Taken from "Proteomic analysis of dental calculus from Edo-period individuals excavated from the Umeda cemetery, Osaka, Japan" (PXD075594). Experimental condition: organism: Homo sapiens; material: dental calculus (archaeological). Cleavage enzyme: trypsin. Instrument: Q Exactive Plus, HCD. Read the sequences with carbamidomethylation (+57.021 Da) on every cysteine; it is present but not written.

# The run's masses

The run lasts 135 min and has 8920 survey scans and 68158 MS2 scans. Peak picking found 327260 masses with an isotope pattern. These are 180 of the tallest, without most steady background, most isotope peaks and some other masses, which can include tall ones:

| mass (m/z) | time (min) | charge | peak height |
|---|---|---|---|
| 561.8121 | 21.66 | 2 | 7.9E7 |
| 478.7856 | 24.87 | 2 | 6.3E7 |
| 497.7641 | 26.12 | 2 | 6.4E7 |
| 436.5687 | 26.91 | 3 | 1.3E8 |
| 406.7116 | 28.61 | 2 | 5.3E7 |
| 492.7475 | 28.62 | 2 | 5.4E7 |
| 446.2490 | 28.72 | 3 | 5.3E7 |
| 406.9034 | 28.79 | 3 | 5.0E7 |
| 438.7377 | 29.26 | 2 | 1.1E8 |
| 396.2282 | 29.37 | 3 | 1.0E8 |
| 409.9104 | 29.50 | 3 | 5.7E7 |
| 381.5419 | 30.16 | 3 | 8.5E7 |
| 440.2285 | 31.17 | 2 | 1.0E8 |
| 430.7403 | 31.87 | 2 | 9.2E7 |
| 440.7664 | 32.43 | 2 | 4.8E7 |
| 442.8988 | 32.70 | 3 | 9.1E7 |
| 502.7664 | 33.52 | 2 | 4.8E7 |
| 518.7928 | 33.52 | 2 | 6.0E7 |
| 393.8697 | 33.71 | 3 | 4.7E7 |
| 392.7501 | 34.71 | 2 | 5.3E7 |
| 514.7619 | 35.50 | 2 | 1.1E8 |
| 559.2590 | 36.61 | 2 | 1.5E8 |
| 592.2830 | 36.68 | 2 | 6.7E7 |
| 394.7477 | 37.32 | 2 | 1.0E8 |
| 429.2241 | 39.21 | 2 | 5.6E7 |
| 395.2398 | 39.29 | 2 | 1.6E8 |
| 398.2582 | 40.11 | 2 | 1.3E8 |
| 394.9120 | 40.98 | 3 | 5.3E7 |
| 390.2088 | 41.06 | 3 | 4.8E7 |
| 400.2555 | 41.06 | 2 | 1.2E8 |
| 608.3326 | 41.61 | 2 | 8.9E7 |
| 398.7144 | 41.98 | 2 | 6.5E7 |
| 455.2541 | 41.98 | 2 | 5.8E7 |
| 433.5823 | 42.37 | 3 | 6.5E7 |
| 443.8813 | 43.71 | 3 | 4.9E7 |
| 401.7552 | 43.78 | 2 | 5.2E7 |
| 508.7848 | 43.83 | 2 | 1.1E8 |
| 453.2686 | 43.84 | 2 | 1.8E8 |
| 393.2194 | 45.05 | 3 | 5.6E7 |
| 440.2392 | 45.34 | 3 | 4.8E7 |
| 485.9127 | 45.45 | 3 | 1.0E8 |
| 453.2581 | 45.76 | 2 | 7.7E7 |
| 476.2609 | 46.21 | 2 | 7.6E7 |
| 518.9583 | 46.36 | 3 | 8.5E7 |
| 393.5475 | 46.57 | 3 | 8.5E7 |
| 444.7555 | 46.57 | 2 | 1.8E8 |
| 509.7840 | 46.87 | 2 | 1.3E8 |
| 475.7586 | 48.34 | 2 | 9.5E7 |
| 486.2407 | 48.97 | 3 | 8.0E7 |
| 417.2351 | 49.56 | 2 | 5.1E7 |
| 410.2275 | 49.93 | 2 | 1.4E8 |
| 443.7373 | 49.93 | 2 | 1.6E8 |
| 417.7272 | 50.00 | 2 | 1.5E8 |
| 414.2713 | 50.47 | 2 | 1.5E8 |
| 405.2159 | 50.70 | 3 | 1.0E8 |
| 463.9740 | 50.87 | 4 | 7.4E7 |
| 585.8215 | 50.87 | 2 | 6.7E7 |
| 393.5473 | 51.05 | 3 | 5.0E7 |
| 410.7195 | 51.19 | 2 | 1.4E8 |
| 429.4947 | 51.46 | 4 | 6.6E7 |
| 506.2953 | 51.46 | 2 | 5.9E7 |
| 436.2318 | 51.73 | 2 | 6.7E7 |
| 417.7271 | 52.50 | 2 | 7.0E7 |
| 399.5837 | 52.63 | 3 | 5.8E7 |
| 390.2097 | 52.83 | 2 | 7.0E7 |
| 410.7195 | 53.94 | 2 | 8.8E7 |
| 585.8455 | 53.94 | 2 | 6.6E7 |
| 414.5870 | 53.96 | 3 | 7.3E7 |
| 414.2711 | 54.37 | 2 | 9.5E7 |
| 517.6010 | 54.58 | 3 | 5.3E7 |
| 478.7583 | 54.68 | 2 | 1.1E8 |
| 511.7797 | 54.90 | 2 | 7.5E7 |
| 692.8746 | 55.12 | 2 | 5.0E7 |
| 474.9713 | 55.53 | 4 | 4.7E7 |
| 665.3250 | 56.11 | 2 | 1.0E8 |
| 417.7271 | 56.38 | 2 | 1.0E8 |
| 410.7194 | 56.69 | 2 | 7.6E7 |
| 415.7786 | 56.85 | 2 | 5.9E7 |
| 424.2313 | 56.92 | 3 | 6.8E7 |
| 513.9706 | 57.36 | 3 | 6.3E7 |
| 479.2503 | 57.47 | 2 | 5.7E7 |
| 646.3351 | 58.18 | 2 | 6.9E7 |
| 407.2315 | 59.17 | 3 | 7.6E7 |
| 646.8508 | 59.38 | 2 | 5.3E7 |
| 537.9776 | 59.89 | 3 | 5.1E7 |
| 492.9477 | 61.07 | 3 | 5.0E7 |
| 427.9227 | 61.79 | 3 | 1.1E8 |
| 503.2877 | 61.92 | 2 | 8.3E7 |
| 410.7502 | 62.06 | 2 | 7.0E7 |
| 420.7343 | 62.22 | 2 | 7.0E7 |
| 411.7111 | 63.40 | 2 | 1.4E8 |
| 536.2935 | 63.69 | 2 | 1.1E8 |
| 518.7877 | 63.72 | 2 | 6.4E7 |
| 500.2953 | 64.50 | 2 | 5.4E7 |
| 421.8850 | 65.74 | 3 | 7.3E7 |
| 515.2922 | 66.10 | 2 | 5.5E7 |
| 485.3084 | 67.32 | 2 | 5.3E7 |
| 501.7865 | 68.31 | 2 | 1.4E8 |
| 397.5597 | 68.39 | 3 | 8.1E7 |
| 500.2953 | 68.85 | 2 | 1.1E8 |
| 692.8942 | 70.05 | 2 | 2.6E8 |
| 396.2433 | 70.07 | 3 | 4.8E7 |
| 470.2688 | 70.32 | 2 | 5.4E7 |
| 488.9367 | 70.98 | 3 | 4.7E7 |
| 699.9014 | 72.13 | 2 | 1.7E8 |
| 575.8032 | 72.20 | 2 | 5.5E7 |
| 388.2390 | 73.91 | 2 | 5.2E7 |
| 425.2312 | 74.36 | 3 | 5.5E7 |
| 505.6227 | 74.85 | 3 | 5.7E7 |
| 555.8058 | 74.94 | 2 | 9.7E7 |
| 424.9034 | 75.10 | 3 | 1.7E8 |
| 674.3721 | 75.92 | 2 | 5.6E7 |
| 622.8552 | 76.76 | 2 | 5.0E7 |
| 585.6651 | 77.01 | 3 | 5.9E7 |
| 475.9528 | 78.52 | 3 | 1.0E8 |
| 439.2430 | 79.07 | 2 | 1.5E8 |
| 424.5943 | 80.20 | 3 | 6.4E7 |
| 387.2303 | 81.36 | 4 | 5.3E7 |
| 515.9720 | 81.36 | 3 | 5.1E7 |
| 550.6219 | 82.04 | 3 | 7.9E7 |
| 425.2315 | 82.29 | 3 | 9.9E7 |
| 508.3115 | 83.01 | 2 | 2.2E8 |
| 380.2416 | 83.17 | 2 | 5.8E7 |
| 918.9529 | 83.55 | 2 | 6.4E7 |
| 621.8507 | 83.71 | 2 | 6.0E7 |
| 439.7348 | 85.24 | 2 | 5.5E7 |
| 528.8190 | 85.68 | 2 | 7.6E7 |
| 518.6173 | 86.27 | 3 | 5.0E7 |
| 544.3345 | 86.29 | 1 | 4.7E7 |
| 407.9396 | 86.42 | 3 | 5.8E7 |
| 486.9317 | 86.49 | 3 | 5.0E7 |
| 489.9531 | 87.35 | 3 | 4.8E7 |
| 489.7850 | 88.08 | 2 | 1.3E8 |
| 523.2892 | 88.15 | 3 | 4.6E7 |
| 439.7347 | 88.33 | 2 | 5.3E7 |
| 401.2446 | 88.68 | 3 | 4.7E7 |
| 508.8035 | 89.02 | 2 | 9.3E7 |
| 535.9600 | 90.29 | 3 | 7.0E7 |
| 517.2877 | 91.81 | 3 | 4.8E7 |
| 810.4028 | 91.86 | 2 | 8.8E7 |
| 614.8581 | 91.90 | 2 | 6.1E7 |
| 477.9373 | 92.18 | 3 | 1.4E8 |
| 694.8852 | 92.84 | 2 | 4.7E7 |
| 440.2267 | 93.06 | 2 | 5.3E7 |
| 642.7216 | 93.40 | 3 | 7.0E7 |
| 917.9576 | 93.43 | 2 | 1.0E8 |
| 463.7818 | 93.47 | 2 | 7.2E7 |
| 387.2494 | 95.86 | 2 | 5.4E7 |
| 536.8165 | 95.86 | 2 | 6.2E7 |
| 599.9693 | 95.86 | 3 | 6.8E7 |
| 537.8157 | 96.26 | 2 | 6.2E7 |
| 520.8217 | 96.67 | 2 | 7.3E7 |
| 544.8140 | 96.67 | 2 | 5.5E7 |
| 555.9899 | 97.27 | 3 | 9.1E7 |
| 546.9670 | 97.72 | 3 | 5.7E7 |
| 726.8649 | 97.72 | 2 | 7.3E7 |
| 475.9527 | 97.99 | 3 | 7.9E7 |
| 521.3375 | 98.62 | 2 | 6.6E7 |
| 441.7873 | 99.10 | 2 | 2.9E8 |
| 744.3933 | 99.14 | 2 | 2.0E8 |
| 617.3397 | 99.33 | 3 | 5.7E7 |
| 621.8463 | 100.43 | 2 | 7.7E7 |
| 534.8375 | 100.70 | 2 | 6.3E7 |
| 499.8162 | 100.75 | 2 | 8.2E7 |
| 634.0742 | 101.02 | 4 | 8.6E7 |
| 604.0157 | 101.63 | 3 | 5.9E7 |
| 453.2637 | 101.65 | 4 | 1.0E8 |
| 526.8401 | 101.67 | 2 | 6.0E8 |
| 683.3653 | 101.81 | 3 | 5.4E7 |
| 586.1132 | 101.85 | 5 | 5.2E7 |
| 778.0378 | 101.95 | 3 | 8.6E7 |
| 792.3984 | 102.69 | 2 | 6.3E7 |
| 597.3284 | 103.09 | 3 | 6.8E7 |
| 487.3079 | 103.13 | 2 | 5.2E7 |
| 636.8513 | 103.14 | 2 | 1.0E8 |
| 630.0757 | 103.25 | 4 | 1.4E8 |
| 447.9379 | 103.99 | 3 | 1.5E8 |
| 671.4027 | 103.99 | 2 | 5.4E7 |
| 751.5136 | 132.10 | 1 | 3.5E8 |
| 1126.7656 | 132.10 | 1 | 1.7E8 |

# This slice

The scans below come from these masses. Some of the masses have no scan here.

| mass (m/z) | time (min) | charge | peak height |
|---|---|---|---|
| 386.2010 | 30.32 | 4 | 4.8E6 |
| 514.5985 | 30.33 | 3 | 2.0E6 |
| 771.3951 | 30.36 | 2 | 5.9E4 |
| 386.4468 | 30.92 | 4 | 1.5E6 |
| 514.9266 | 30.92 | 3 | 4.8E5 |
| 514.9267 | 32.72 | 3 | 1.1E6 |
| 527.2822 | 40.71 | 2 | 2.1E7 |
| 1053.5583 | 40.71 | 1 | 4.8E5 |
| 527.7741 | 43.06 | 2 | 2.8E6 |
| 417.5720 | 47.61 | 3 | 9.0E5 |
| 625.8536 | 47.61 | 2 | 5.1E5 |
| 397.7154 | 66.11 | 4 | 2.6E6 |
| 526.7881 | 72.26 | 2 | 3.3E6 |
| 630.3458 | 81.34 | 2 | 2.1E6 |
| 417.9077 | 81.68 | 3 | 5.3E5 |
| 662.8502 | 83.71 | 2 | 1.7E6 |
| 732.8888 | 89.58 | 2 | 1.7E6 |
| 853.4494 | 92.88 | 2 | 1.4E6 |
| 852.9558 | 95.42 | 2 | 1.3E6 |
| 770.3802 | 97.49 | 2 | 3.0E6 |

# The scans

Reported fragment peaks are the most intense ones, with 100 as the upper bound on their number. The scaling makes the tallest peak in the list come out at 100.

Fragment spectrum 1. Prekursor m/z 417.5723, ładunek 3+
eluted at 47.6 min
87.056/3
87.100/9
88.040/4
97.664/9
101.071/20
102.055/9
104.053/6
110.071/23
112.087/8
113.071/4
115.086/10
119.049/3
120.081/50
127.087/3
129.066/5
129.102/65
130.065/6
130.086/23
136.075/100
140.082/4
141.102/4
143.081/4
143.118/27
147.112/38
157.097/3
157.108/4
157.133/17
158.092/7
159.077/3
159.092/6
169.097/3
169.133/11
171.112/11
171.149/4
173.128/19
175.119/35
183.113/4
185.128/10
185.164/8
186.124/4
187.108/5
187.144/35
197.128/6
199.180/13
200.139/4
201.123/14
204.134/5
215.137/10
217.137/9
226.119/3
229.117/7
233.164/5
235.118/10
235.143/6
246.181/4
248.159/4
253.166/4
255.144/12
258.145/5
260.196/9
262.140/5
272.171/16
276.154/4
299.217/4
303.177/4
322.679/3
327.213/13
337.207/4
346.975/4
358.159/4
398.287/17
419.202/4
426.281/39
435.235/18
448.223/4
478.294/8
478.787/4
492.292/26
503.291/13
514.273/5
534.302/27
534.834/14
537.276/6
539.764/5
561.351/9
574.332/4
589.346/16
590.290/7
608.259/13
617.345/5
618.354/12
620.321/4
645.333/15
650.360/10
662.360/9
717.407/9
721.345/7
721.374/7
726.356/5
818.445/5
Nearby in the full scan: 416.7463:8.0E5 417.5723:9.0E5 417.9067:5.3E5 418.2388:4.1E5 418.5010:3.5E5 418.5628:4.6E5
Likeliest peptide: RAVVYQVYPR (prob. 0.98)
Peak labels:
imm(Q) 101.071
imm(R-17) 112.087
imm(Y) 136.075
y1-18 157.108
y1-17 158.092
y1 175.119
y2-17 255.144
y2 272.171
a3 299.217
b3 327.213
a4 398.287
b4 426.281
y3 435.235
y4 534.302
a5 561.351
b5 589.346
y5-17 645.333
y5 662.360
b6 717.407

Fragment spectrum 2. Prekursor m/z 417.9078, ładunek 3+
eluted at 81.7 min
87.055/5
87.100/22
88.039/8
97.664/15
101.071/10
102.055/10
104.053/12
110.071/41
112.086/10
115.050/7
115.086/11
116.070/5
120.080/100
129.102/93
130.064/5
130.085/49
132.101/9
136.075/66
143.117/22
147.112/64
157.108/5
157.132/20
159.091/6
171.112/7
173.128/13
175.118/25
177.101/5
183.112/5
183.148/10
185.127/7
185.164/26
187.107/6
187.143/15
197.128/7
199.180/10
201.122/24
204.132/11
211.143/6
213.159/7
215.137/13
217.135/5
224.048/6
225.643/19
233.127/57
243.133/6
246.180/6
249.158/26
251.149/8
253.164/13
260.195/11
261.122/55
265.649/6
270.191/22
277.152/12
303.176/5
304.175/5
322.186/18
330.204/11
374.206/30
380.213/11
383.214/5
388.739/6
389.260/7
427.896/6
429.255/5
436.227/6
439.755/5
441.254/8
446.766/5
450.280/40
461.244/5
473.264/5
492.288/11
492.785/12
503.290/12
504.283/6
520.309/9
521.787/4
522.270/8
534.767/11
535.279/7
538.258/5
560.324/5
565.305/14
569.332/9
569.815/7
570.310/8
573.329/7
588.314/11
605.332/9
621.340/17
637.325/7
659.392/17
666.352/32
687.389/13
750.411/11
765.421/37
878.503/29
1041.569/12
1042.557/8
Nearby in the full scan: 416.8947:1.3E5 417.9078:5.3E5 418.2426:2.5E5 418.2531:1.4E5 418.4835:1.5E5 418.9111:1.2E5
Likeliest peptide: IPYLVTDFRK (prob. 0.99)
Peak labels:
imm(D) 88.039
imm(R-17) 112.086
imm(F) 120.080
y1-18 129.102
y1-17 130.085
imm(Y) 136.075
y1 147.112
a2 183.148
b2 211.143
y3^2 225.643
b3 374.206
y9^3 380.213
y6^2 383.214
y7^2 439.755
y3 450.280
y4 565.305
y9^2 569.815
y5 666.352
y6 765.421
y7 878.503
y8 1041.569

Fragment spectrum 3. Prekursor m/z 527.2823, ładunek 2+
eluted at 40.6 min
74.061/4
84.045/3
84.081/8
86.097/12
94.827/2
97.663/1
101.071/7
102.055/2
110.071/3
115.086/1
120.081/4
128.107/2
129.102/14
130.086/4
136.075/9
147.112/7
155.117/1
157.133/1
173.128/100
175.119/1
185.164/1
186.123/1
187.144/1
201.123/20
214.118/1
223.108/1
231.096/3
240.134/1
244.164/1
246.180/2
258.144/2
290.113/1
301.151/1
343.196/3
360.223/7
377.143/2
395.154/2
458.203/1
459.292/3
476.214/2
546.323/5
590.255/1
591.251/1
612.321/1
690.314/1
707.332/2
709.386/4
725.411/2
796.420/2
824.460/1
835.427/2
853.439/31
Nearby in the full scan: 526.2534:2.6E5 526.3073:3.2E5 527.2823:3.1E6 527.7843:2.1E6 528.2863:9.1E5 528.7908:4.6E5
Likeliest peptide: TVGSYSVNVK (prob. 0.99)
Peak labels:
a1 74.061
imm(K-17) 84.081
y1-18 129.102
y1-17 130.086
imm(Y) 136.075
y1 147.112
a2 173.128
VN-28 internal 186.123
b2 201.123
VN internal 214.118
b3-18 240.134
y2 246.180
b3 258.144
SVN internal 301.151
y3-17 343.196
y3 360.223
GSYS internal 395.154
y4 459.292
y5 546.323
y6 709.386
y7 796.420
y8-18 835.427
y8 853.439

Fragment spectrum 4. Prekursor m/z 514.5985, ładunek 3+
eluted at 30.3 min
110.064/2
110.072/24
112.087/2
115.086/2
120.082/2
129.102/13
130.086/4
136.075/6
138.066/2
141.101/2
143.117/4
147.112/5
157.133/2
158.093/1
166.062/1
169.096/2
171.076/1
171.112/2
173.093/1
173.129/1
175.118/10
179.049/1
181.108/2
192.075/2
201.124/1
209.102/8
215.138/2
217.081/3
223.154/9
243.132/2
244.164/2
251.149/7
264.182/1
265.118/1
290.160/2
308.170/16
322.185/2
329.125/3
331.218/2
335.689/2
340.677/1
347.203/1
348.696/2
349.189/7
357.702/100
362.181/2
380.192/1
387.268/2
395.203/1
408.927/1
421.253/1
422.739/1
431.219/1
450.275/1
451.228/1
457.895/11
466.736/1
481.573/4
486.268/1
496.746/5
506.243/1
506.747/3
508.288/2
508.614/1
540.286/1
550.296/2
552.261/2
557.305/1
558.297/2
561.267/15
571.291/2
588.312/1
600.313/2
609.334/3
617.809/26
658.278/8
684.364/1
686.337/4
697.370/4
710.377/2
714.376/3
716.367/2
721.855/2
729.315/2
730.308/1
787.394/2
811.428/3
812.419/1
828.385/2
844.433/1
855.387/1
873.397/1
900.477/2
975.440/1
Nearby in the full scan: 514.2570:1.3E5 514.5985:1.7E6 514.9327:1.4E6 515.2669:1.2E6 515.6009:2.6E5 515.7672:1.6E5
Likeliest peptide: VAHIEYDPNRTAR (prob. 0.99)
Peak labels:
imm(H) 110.072
imm(R-17) 112.087
imm(Y) 136.075
a2 143.117
y1-17 158.093
b2 171.112
y1 175.118
AH-28 internal 181.108
AH internal 209.102
IE-28 internal 215.138
HI-28 internal 223.154
IE internal 243.132
HI internal 251.149
b3-18 290.160
b3 308.170
AHI internal 322.185
y3 347.203
y6-18^2 348.696
y6-17^2 349.189
y6^2 357.702
HIE-18 internal 362.181
HIE internal 380.192
b4 421.253
AHIE internal 451.228
y11^3 457.895
y12^3 481.573
y8^2 496.746
PNRTA internal 540.286
b5 550.296
y9-18^2 552.261
y9^2 561.267
y5-17 600.313
y10^2 617.809
y11^2 686.337
y6-17 697.370
y12^2 721.855
b7 828.385

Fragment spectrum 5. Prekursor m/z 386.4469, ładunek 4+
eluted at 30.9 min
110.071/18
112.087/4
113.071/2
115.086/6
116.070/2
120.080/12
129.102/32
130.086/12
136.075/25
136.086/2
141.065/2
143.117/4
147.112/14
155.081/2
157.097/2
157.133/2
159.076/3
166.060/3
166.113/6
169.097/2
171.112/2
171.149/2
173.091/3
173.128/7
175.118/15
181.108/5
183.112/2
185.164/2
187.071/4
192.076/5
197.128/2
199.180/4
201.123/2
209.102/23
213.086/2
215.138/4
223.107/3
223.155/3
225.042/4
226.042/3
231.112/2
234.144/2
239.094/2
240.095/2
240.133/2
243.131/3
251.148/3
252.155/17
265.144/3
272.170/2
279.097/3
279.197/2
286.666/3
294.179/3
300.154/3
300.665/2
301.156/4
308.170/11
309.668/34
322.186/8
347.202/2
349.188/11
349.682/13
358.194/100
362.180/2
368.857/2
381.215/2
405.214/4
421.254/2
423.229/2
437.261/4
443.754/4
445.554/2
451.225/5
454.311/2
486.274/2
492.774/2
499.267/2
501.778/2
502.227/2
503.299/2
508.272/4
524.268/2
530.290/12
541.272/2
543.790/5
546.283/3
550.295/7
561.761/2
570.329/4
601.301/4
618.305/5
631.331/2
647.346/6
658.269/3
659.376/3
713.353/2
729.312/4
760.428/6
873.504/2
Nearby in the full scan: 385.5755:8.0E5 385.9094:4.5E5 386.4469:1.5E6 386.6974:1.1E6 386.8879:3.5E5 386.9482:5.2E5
Against scan 4, this peptide measures about 0.98 Da heavier. The peaks in common include scan 4's b2, b3, b4, b5, y1 and y3. Moved by the same mass, divided by the ion's charge: that scan's y6^2 to 358.194, y9^2 to 561.761, y10^2 to 618.305.
Likeliest peptide: VAHIEYDPN[Deamidated]RTAR (prob. 0.99)
Peak labels:
imm(H) 110.071
imm(R-17) 112.087
imm(Y) 136.075
a2 143.117
TA-18 internal 155.081
b2 171.112
TA internal 173.091
y1 175.118
AH-28 internal 181.108
AH internal 209.102
DP internal 213.086
IE-28 internal 215.138
HI-28 internal 223.155
IE internal 243.131
HI internal 251.148
y4^2 252.155
YD internal 279.097
y5-18^2 300.665
y5-17^2 301.156
b3 308.170
y5^2 309.668
AHI internal 322.186
y3 347.202
y6-18^2 349.188
y6-17^2 349.682
y6^2 358.194
b4 421.254
AHIE internal 451.225
y4-17 486.274
y4 503.299
PN[Deamidated]RTA internal 541.272
b5 550.295
y9^2 561.761
y5-17 601.301
y10^2 618.305
b6 713.353

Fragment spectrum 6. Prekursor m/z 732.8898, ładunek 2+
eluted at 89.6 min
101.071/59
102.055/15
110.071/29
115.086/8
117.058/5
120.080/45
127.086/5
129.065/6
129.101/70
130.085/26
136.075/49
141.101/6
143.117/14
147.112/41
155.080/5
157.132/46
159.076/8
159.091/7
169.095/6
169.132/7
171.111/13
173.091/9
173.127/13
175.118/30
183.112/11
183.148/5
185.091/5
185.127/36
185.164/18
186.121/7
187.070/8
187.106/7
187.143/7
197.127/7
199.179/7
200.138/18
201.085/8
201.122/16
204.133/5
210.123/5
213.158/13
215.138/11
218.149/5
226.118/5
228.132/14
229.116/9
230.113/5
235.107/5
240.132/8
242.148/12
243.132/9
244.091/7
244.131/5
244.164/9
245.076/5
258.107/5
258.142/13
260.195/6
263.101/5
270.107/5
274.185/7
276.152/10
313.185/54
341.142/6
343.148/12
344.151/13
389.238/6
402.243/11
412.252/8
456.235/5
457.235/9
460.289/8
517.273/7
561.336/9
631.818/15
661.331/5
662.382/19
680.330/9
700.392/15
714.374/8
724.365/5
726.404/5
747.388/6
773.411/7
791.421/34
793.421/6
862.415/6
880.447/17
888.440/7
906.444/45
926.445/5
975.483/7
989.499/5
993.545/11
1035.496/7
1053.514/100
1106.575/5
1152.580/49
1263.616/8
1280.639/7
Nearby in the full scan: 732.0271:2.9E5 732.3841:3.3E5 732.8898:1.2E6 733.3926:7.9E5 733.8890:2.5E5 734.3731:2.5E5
Likeliest peptide: ALQVFDETTSVVR (prob. 0.99)
Peak labels:
imm(Q) 101.071
imm(E) 102.055
imm(F) 120.080
a2 157.132
y1 175.118
b2 185.127
y2 274.185
b3 313.185
b4 412.252
y4 460.289
y5 561.336
y11-18^2 631.818
y6 662.382
precursor-17^2 724.365
y7-18 773.411
y7 791.421
y8-18 888.440
y8 906.444
y9-18 1035.496
y9 1053.514
y10 1152.580
y11-17 1263.616
y11 1280.639

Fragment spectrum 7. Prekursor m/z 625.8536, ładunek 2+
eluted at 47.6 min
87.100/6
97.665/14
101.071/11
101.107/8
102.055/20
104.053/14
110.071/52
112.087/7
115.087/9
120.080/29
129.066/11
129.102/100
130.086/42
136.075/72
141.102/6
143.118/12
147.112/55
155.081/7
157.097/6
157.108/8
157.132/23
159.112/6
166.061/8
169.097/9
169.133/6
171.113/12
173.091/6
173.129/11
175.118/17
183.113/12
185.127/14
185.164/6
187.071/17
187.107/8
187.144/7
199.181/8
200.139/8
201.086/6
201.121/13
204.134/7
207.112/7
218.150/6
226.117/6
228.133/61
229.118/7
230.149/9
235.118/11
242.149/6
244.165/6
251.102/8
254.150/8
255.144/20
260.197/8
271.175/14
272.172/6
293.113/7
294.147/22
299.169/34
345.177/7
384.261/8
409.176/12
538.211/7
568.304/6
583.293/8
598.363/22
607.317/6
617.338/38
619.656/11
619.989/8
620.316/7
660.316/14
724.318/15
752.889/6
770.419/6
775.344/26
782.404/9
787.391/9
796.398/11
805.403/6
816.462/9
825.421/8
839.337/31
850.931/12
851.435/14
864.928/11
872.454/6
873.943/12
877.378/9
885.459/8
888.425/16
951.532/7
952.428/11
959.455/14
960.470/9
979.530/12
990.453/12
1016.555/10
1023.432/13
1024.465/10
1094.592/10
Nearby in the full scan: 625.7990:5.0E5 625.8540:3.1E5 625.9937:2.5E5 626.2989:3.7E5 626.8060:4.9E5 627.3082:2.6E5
Likeliest peptide: RAVVYQVYPR (prob. 0.60)
Peak labels:
imm(Q) 101.071
imm(R-17) 112.087
imm(Y) 136.075
y1-18 157.108
y1 175.118
y2-17 255.144
y2 272.172
precursor-17^2 617.338
b7 816.462
y6 825.421
a8 951.532
b8 979.530
y9 1094.592

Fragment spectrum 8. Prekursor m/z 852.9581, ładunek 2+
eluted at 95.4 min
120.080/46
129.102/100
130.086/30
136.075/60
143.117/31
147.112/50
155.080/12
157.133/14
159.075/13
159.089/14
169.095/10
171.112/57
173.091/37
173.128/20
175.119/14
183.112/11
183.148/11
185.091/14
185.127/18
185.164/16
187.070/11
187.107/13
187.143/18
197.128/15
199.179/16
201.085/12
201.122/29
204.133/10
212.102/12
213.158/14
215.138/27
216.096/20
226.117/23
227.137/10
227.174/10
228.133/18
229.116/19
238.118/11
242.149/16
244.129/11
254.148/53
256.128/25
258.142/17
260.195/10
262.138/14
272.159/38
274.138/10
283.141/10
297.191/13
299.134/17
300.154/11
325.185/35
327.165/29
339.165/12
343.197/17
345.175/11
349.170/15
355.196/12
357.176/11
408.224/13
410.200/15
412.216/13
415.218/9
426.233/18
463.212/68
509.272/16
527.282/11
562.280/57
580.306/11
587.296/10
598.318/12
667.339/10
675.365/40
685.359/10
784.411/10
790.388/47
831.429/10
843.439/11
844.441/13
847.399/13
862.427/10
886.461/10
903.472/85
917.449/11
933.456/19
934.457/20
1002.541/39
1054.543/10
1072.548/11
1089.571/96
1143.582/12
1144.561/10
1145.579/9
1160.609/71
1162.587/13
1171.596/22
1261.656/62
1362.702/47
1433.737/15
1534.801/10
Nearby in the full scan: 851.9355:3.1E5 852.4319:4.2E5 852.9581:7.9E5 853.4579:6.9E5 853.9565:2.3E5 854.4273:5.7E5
Likeliest peptide: VATATTASVLDIVNSDK (prob. 0.99)
Peak labels:
y1-18 129.102
y1-17 130.086
a2 143.117
y1 147.112
AT-18 internal 155.080
AS internal 159.075
SV-18 internal 169.095
b2 171.112
AT internal 173.091
VL-28 internal 185.164
SV internal 187.107
LD-28 internal 201.122
VL internal 213.158
LD internal 229.116
y2-18 244.129
b3-18 254.148
TAT-18 internal 256.128
ASV internal 258.142
y2 262.138
b3 272.159
TAT internal 274.138
b4-18 325.185
b4 343.197
ATAT internal 345.175
y3 349.170
SVLD internal 415.218
b5-18 426.233
y4 463.212
b6-18 527.282
y5 562.280
b7-18 598.318
y6 675.365
b9-18 784.411
y7 790.388
precursor-17^2 844.441
y8 903.472
y9 1002.541
y10-17 1072.548
y10 1089.571
y11-17 1143.582
y11 1160.609
y12 1261.656
y13 1362.702
y14 1433.737

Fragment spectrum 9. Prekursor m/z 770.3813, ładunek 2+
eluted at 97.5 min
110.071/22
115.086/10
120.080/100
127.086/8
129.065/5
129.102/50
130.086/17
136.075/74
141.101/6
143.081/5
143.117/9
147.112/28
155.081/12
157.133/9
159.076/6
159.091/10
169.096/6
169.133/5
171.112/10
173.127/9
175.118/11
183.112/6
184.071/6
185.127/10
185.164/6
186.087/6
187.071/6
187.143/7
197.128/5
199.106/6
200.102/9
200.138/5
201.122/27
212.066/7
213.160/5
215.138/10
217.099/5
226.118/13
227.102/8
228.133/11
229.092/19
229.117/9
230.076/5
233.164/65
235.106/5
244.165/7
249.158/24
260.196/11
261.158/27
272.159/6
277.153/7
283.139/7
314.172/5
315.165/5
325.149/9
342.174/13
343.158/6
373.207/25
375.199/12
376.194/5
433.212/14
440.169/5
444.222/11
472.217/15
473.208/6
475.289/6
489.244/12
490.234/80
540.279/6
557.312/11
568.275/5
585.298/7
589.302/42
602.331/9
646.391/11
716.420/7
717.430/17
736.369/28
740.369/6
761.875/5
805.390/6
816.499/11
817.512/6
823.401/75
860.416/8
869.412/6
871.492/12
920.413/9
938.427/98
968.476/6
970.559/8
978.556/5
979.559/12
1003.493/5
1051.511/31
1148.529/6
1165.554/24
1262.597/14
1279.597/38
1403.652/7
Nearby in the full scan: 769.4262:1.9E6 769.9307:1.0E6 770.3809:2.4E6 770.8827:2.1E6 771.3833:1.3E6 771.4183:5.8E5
Likeliest peptide: FLNNLDSFVGGGRGS (prob. 0.99)
Peak labels:
imm(F) 120.080
LN-28 internal 200.138
LD-28 internal 201.122
LN internal 228.133
NN internal 229.092
LD internal 229.117
a2 233.164
SF internal 235.106
b2 261.158
LNN internal 342.174
NLD internal 343.158
b3 375.199
y4 376.194
y5 433.212
b4-17 472.217
y6-17 473.208
b4 489.244
y6 490.234
b5-17 585.298
y7 589.302
b5 602.331
y8 736.369
y9-18 805.390
y9 823.401
y10-18 920.413
y10 938.427
y11 1051.511
y12-17 1148.529
y12 1165.554
y13 1279.597

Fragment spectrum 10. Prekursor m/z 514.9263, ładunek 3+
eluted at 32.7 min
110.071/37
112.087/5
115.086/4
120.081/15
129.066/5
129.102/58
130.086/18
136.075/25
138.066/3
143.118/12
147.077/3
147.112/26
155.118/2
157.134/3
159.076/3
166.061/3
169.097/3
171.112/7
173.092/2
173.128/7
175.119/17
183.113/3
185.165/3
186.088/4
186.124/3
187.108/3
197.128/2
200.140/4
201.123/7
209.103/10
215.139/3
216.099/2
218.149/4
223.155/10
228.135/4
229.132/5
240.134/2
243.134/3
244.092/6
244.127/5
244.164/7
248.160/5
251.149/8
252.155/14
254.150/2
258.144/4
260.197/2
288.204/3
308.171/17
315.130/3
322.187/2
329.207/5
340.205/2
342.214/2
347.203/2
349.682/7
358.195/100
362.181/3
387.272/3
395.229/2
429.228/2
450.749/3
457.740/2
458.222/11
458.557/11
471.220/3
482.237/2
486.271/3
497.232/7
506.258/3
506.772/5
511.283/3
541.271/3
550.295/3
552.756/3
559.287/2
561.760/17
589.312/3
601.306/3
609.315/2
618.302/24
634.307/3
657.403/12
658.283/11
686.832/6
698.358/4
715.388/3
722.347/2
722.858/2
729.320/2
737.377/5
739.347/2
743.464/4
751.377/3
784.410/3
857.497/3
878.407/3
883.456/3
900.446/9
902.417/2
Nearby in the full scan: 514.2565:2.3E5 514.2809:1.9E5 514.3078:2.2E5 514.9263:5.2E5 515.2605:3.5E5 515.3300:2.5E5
The same neutral mass as scan 5, in a different charge state, but 2 min later. Shared peaks include scan 5's b3, b5, y1, y3, y4^2, y6^2, y9^2 and y10^2.
Likeliest peptide: VAHIEYDPN[Deamidated]RTAR (prob. 0.99)
Peak labels:
imm(H) 110.071
imm(R-17) 112.087
imm(Y) 136.075
a2 143.118
b2 171.112
TA internal 173.092
y1 175.119
AH internal 209.103
IE-28 internal 215.139
HI-28 internal 223.155
y2-17 229.132
IE internal 243.134
HI internal 251.149
y4^2 252.155
b3 308.171
AHI internal 322.187
y3 347.203
y6-17^2 349.682
y6^2 358.195
y11^3 458.222
y11^3 isotope 458.557
PN[Deamidated]RTA internal 541.271
b5 550.295
y9-18^2 552.756
y9^2 561.760
y5-17 601.306
y10^2 618.302
y11^2 686.832
y6-17 698.358
y6 715.388
y12^2 722.347

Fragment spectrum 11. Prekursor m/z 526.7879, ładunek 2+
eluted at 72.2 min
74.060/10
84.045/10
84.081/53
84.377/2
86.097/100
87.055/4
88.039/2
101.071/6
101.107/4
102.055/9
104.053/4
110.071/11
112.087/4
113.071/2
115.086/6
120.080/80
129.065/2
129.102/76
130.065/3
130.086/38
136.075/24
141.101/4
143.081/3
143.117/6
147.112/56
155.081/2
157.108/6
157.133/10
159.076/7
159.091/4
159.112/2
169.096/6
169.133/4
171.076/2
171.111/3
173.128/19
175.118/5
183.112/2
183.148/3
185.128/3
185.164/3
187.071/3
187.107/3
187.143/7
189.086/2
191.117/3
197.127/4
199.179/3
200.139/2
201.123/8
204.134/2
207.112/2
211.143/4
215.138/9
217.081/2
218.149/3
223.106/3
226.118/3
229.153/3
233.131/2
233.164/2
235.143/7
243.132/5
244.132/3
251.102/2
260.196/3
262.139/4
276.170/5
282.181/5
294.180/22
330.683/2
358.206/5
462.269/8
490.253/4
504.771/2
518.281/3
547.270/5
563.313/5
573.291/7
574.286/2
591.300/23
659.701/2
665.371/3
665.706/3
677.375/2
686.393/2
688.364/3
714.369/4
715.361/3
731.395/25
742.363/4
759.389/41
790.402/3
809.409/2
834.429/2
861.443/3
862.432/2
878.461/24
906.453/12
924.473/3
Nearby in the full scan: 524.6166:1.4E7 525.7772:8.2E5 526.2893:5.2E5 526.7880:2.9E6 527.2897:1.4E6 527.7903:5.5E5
Likeliest peptide: RWFTPAFK (prob. 0.99)
Peak labels:
imm(T) 74.060
imm(K-17) 84.081
imm(K) 101.107
imm(R-17) 112.087
imm(F) 120.080
y1-18 129.102
y1-17 130.086
y1 147.112
imm(W) 159.091
y2-18 276.170
y2 294.180
y4 462.269
b3 490.253
y5 563.313
b4-18 573.291
b4 591.300
a6 731.395
b6-17 742.363
b6 759.389
a7 878.461
b7 906.453

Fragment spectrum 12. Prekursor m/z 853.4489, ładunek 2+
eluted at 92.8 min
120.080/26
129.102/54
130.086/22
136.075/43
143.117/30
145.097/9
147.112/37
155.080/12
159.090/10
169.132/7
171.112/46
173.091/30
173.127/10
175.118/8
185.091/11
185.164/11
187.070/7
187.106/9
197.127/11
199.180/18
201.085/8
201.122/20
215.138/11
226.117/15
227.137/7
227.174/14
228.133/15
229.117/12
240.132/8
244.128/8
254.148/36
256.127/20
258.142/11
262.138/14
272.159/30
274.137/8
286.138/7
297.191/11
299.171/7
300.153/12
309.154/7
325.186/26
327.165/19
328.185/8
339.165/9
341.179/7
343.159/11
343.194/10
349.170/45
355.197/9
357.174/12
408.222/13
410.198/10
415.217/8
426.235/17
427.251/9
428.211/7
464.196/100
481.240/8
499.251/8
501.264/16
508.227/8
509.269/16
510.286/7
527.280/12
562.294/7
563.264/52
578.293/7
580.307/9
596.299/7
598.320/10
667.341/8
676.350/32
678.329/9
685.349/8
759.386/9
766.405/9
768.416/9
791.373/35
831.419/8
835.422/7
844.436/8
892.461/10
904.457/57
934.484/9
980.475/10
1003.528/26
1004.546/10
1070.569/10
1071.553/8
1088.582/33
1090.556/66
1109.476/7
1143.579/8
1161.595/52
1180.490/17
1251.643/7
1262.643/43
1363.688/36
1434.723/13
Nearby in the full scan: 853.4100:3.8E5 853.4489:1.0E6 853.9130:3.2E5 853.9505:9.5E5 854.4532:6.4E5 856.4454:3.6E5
Relative to scan 8, the neutral mass is about 0.98 Da heavier. The peaks in common include that scan's b2, b3, b4, y1, y2 and y3. Moved by the same mass: that scan's y4 to 464.196, y5 to 563.264, y6 to 676.350, y7 to 791.373, y8 to 904.457.
Likeliest peptide: VATATTASVLDIVN[Deamidated]SDK (prob. 0.99)
Peak labels:
y1-18 129.102
y1-17 130.086
a2 143.117
AT-28 internal 145.097
y1 147.112
AT-18 internal 155.080
b2 171.112
AT internal 173.091
SV internal 187.106
LD-28 internal 201.122
LD internal 229.117
ASV-18 internal 240.132
y2-18 244.128
b3-18 254.148
TAT-18 internal 256.127
ASV internal 258.142
y2 262.138
b3 272.159
TAT internal 274.137
b4-18 325.186
VLD internal 328.185
b4 343.194
y3 349.170
SVLD internal 415.217
b5-18 426.235
y4 464.196
b6-18 527.280
y5 563.264
b7-18 598.320
y6 676.350
b8-18 685.349
y15-18^2 759.386
y7 791.373
precursor-18^2 844.436
y8 904.457
y9 1003.528
y10 1090.556
y11-18 1143.579
y11 1161.595
y12 1262.643
y13 1363.688
y14 1434.723

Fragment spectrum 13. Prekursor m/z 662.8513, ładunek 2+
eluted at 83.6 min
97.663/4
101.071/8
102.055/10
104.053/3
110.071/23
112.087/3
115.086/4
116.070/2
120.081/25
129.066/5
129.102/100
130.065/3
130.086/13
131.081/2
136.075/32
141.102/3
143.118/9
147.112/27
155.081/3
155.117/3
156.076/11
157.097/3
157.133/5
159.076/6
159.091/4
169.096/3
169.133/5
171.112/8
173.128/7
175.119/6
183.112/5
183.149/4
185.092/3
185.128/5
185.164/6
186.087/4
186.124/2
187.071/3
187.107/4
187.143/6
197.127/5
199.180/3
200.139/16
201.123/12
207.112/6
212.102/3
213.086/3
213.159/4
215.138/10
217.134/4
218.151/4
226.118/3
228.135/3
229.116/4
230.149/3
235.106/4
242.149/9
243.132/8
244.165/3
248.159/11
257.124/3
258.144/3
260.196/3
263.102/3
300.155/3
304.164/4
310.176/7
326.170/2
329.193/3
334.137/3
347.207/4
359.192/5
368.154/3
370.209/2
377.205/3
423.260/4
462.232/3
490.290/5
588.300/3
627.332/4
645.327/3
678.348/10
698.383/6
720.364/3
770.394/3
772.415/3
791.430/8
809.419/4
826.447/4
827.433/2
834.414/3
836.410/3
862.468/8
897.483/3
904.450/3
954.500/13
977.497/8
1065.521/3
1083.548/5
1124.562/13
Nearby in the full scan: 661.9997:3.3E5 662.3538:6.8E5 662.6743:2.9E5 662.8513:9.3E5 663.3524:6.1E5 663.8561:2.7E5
Likeliest peptide: AGLQ[Deamidated]GAQFQLYK (prob. 0.95)
Peak labels:
a2 101.071
imm(F) 120.081
b2 129.066
y1-18 129.102
y1-17 130.086
imm(Y) 136.075
y1 147.112
b3 242.149
GAQ internal 257.124
GLQ[Deamidated] internal 300.155
y2 310.176
y3 423.260
y11^2 627.332
y5 698.383
y6-17 809.419
y6 826.447
y7 897.483
y8 954.500
y9 1083.548

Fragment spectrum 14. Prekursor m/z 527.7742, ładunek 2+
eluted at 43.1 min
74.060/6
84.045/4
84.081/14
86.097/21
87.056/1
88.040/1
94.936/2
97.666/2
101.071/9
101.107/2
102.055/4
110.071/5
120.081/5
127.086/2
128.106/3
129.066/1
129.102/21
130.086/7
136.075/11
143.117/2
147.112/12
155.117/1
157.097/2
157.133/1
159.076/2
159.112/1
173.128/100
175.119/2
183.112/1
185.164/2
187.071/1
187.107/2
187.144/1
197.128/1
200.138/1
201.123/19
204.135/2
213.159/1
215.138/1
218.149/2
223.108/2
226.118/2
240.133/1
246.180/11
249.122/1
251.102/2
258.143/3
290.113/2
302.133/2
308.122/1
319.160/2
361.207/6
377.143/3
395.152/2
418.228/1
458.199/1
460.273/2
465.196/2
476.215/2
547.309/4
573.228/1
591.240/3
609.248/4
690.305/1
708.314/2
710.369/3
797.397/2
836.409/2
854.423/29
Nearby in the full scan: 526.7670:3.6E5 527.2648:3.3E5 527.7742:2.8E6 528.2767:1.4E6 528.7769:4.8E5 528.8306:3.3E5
Relative to scan 3, this peptide measures about 0.98 Da heavier. Recurring here: scan 3's b2, b3, y1 and y2. Moved by the same mass: scan 3's y3 to 361.207, y4 to 460.273, y5 to 547.309, y6 to 710.369, y7 to 797.397.
Likeliest peptide: TVGSYSVN[Deamidated]VK (prob. 0.99)
Peak labels:
a1 74.060
imm(K-17) 84.081
imm(K) 101.107
y1-18 129.102
y1-17 130.086
imm(Y) 136.075
y1 147.112
VG internal 157.097
SV-28 internal 159.112
a2 173.128
b2-18 183.112
SV internal 187.107
b2 201.123
SY-28 internal 223.108
b3-18 240.133
y2 246.180
SY internal 251.102
b3 258.143
GSY-18 internal 290.113
SVN[Deamidated] internal 302.133
GSY internal 308.122
y3 361.207
GSYS internal 395.152
y4 460.273
YSVN[Deamidated] internal 465.196
y5 547.309
y6 710.369
y7 797.397
y8-18 836.409
y8 854.423

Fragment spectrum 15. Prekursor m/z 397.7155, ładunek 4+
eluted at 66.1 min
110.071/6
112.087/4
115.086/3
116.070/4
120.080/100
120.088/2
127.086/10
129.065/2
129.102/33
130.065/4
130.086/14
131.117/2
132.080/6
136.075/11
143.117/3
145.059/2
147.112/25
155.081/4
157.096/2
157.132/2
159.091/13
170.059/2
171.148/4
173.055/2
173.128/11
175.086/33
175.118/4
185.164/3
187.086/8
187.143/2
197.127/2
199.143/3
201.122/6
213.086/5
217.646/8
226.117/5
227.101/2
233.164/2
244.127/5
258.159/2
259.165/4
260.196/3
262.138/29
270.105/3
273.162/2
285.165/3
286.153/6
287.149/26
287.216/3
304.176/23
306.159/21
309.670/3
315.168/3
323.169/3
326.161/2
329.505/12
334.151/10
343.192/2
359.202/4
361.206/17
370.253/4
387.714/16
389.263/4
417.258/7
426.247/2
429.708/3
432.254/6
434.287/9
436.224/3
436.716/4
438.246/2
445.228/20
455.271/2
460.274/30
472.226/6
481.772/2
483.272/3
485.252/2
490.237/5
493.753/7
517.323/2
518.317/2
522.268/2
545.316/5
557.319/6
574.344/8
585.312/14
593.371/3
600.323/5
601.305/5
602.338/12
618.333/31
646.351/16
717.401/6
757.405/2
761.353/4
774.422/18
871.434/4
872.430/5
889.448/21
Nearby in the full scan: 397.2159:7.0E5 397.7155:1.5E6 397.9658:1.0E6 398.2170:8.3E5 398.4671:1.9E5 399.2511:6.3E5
Likeliest peptide: FRIQGPDGVWREK (prob. 0.99)
Peak labels:
imm(R-17) 112.087
imm(F) 120.080
GP-28 internal 127.086
y1-18 129.102
y1-17 130.086
DG-28 internal 145.059
y1 147.112
GP internal 155.081
GV internal 157.096
imm(W) 159.091
DG internal 173.055
PD internal 213.086
VW-28 internal 258.159
GPD internal 270.105
b4^2 273.162
VW internal 286.153
b2-17 287.149
b2 304.176
y4^2 309.670
y8^3 329.505
y5^2 359.202
y6^2 387.714
a3 389.263
b3 417.258
y3 432.254
b8^2 436.224
y7-17^2 436.716
y7^2 445.228
RIQG internal 455.271
WRE internal 472.226
y8^2 493.753
a4 517.323
y9^2 522.268
b4 545.316
a5 574.344
b5-17 585.312
y4-18 600.323
y4-17 601.305
b5 602.338
y4 618.333
y5 717.401
y6 774.422
b8 871.434
y7-17 872.430
y7 889.448

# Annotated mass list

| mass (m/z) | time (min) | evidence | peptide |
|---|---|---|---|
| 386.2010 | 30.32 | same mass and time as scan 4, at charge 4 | VAHIEYDPNRTAR |
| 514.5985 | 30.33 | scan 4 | VAHIEYDPNRTAR |
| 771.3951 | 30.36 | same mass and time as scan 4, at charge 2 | VAHIEYDPNRTAR |
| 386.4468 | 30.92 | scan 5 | VAHIEYDPN[Deamidated]RTAR |
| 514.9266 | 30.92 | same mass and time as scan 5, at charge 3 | VAHIEYDPN[Deamidated]RTAR |
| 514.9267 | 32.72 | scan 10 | VAHIEYDPN[Deamidated]RTAR |
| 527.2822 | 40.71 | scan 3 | TVGSYSVNVK |
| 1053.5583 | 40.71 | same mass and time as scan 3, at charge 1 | TVGSYSVNVK |
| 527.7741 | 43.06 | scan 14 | TVGSYSVN[Deamidated]VK |
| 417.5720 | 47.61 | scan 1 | RAVVYQVYPR |
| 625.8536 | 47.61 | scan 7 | RAVVYQVYPR (uncertain) |
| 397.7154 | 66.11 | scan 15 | FRIQGPDGVWREK |
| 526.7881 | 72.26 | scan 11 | RWFTPAFK |
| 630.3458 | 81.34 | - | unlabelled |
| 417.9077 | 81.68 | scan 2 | IPYLVTDFRK |
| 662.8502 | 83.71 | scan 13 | AGLQ[Deamidated]GAQFQLYK |
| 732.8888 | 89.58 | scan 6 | ALQVFDETTSVVR |
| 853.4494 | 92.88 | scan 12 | VATATTASVLDIVN[Deamidated]SDK |
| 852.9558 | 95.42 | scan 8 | VATATTASVLDIVNSDK |
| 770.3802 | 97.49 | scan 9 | FLNNLDSFVGGGRGS |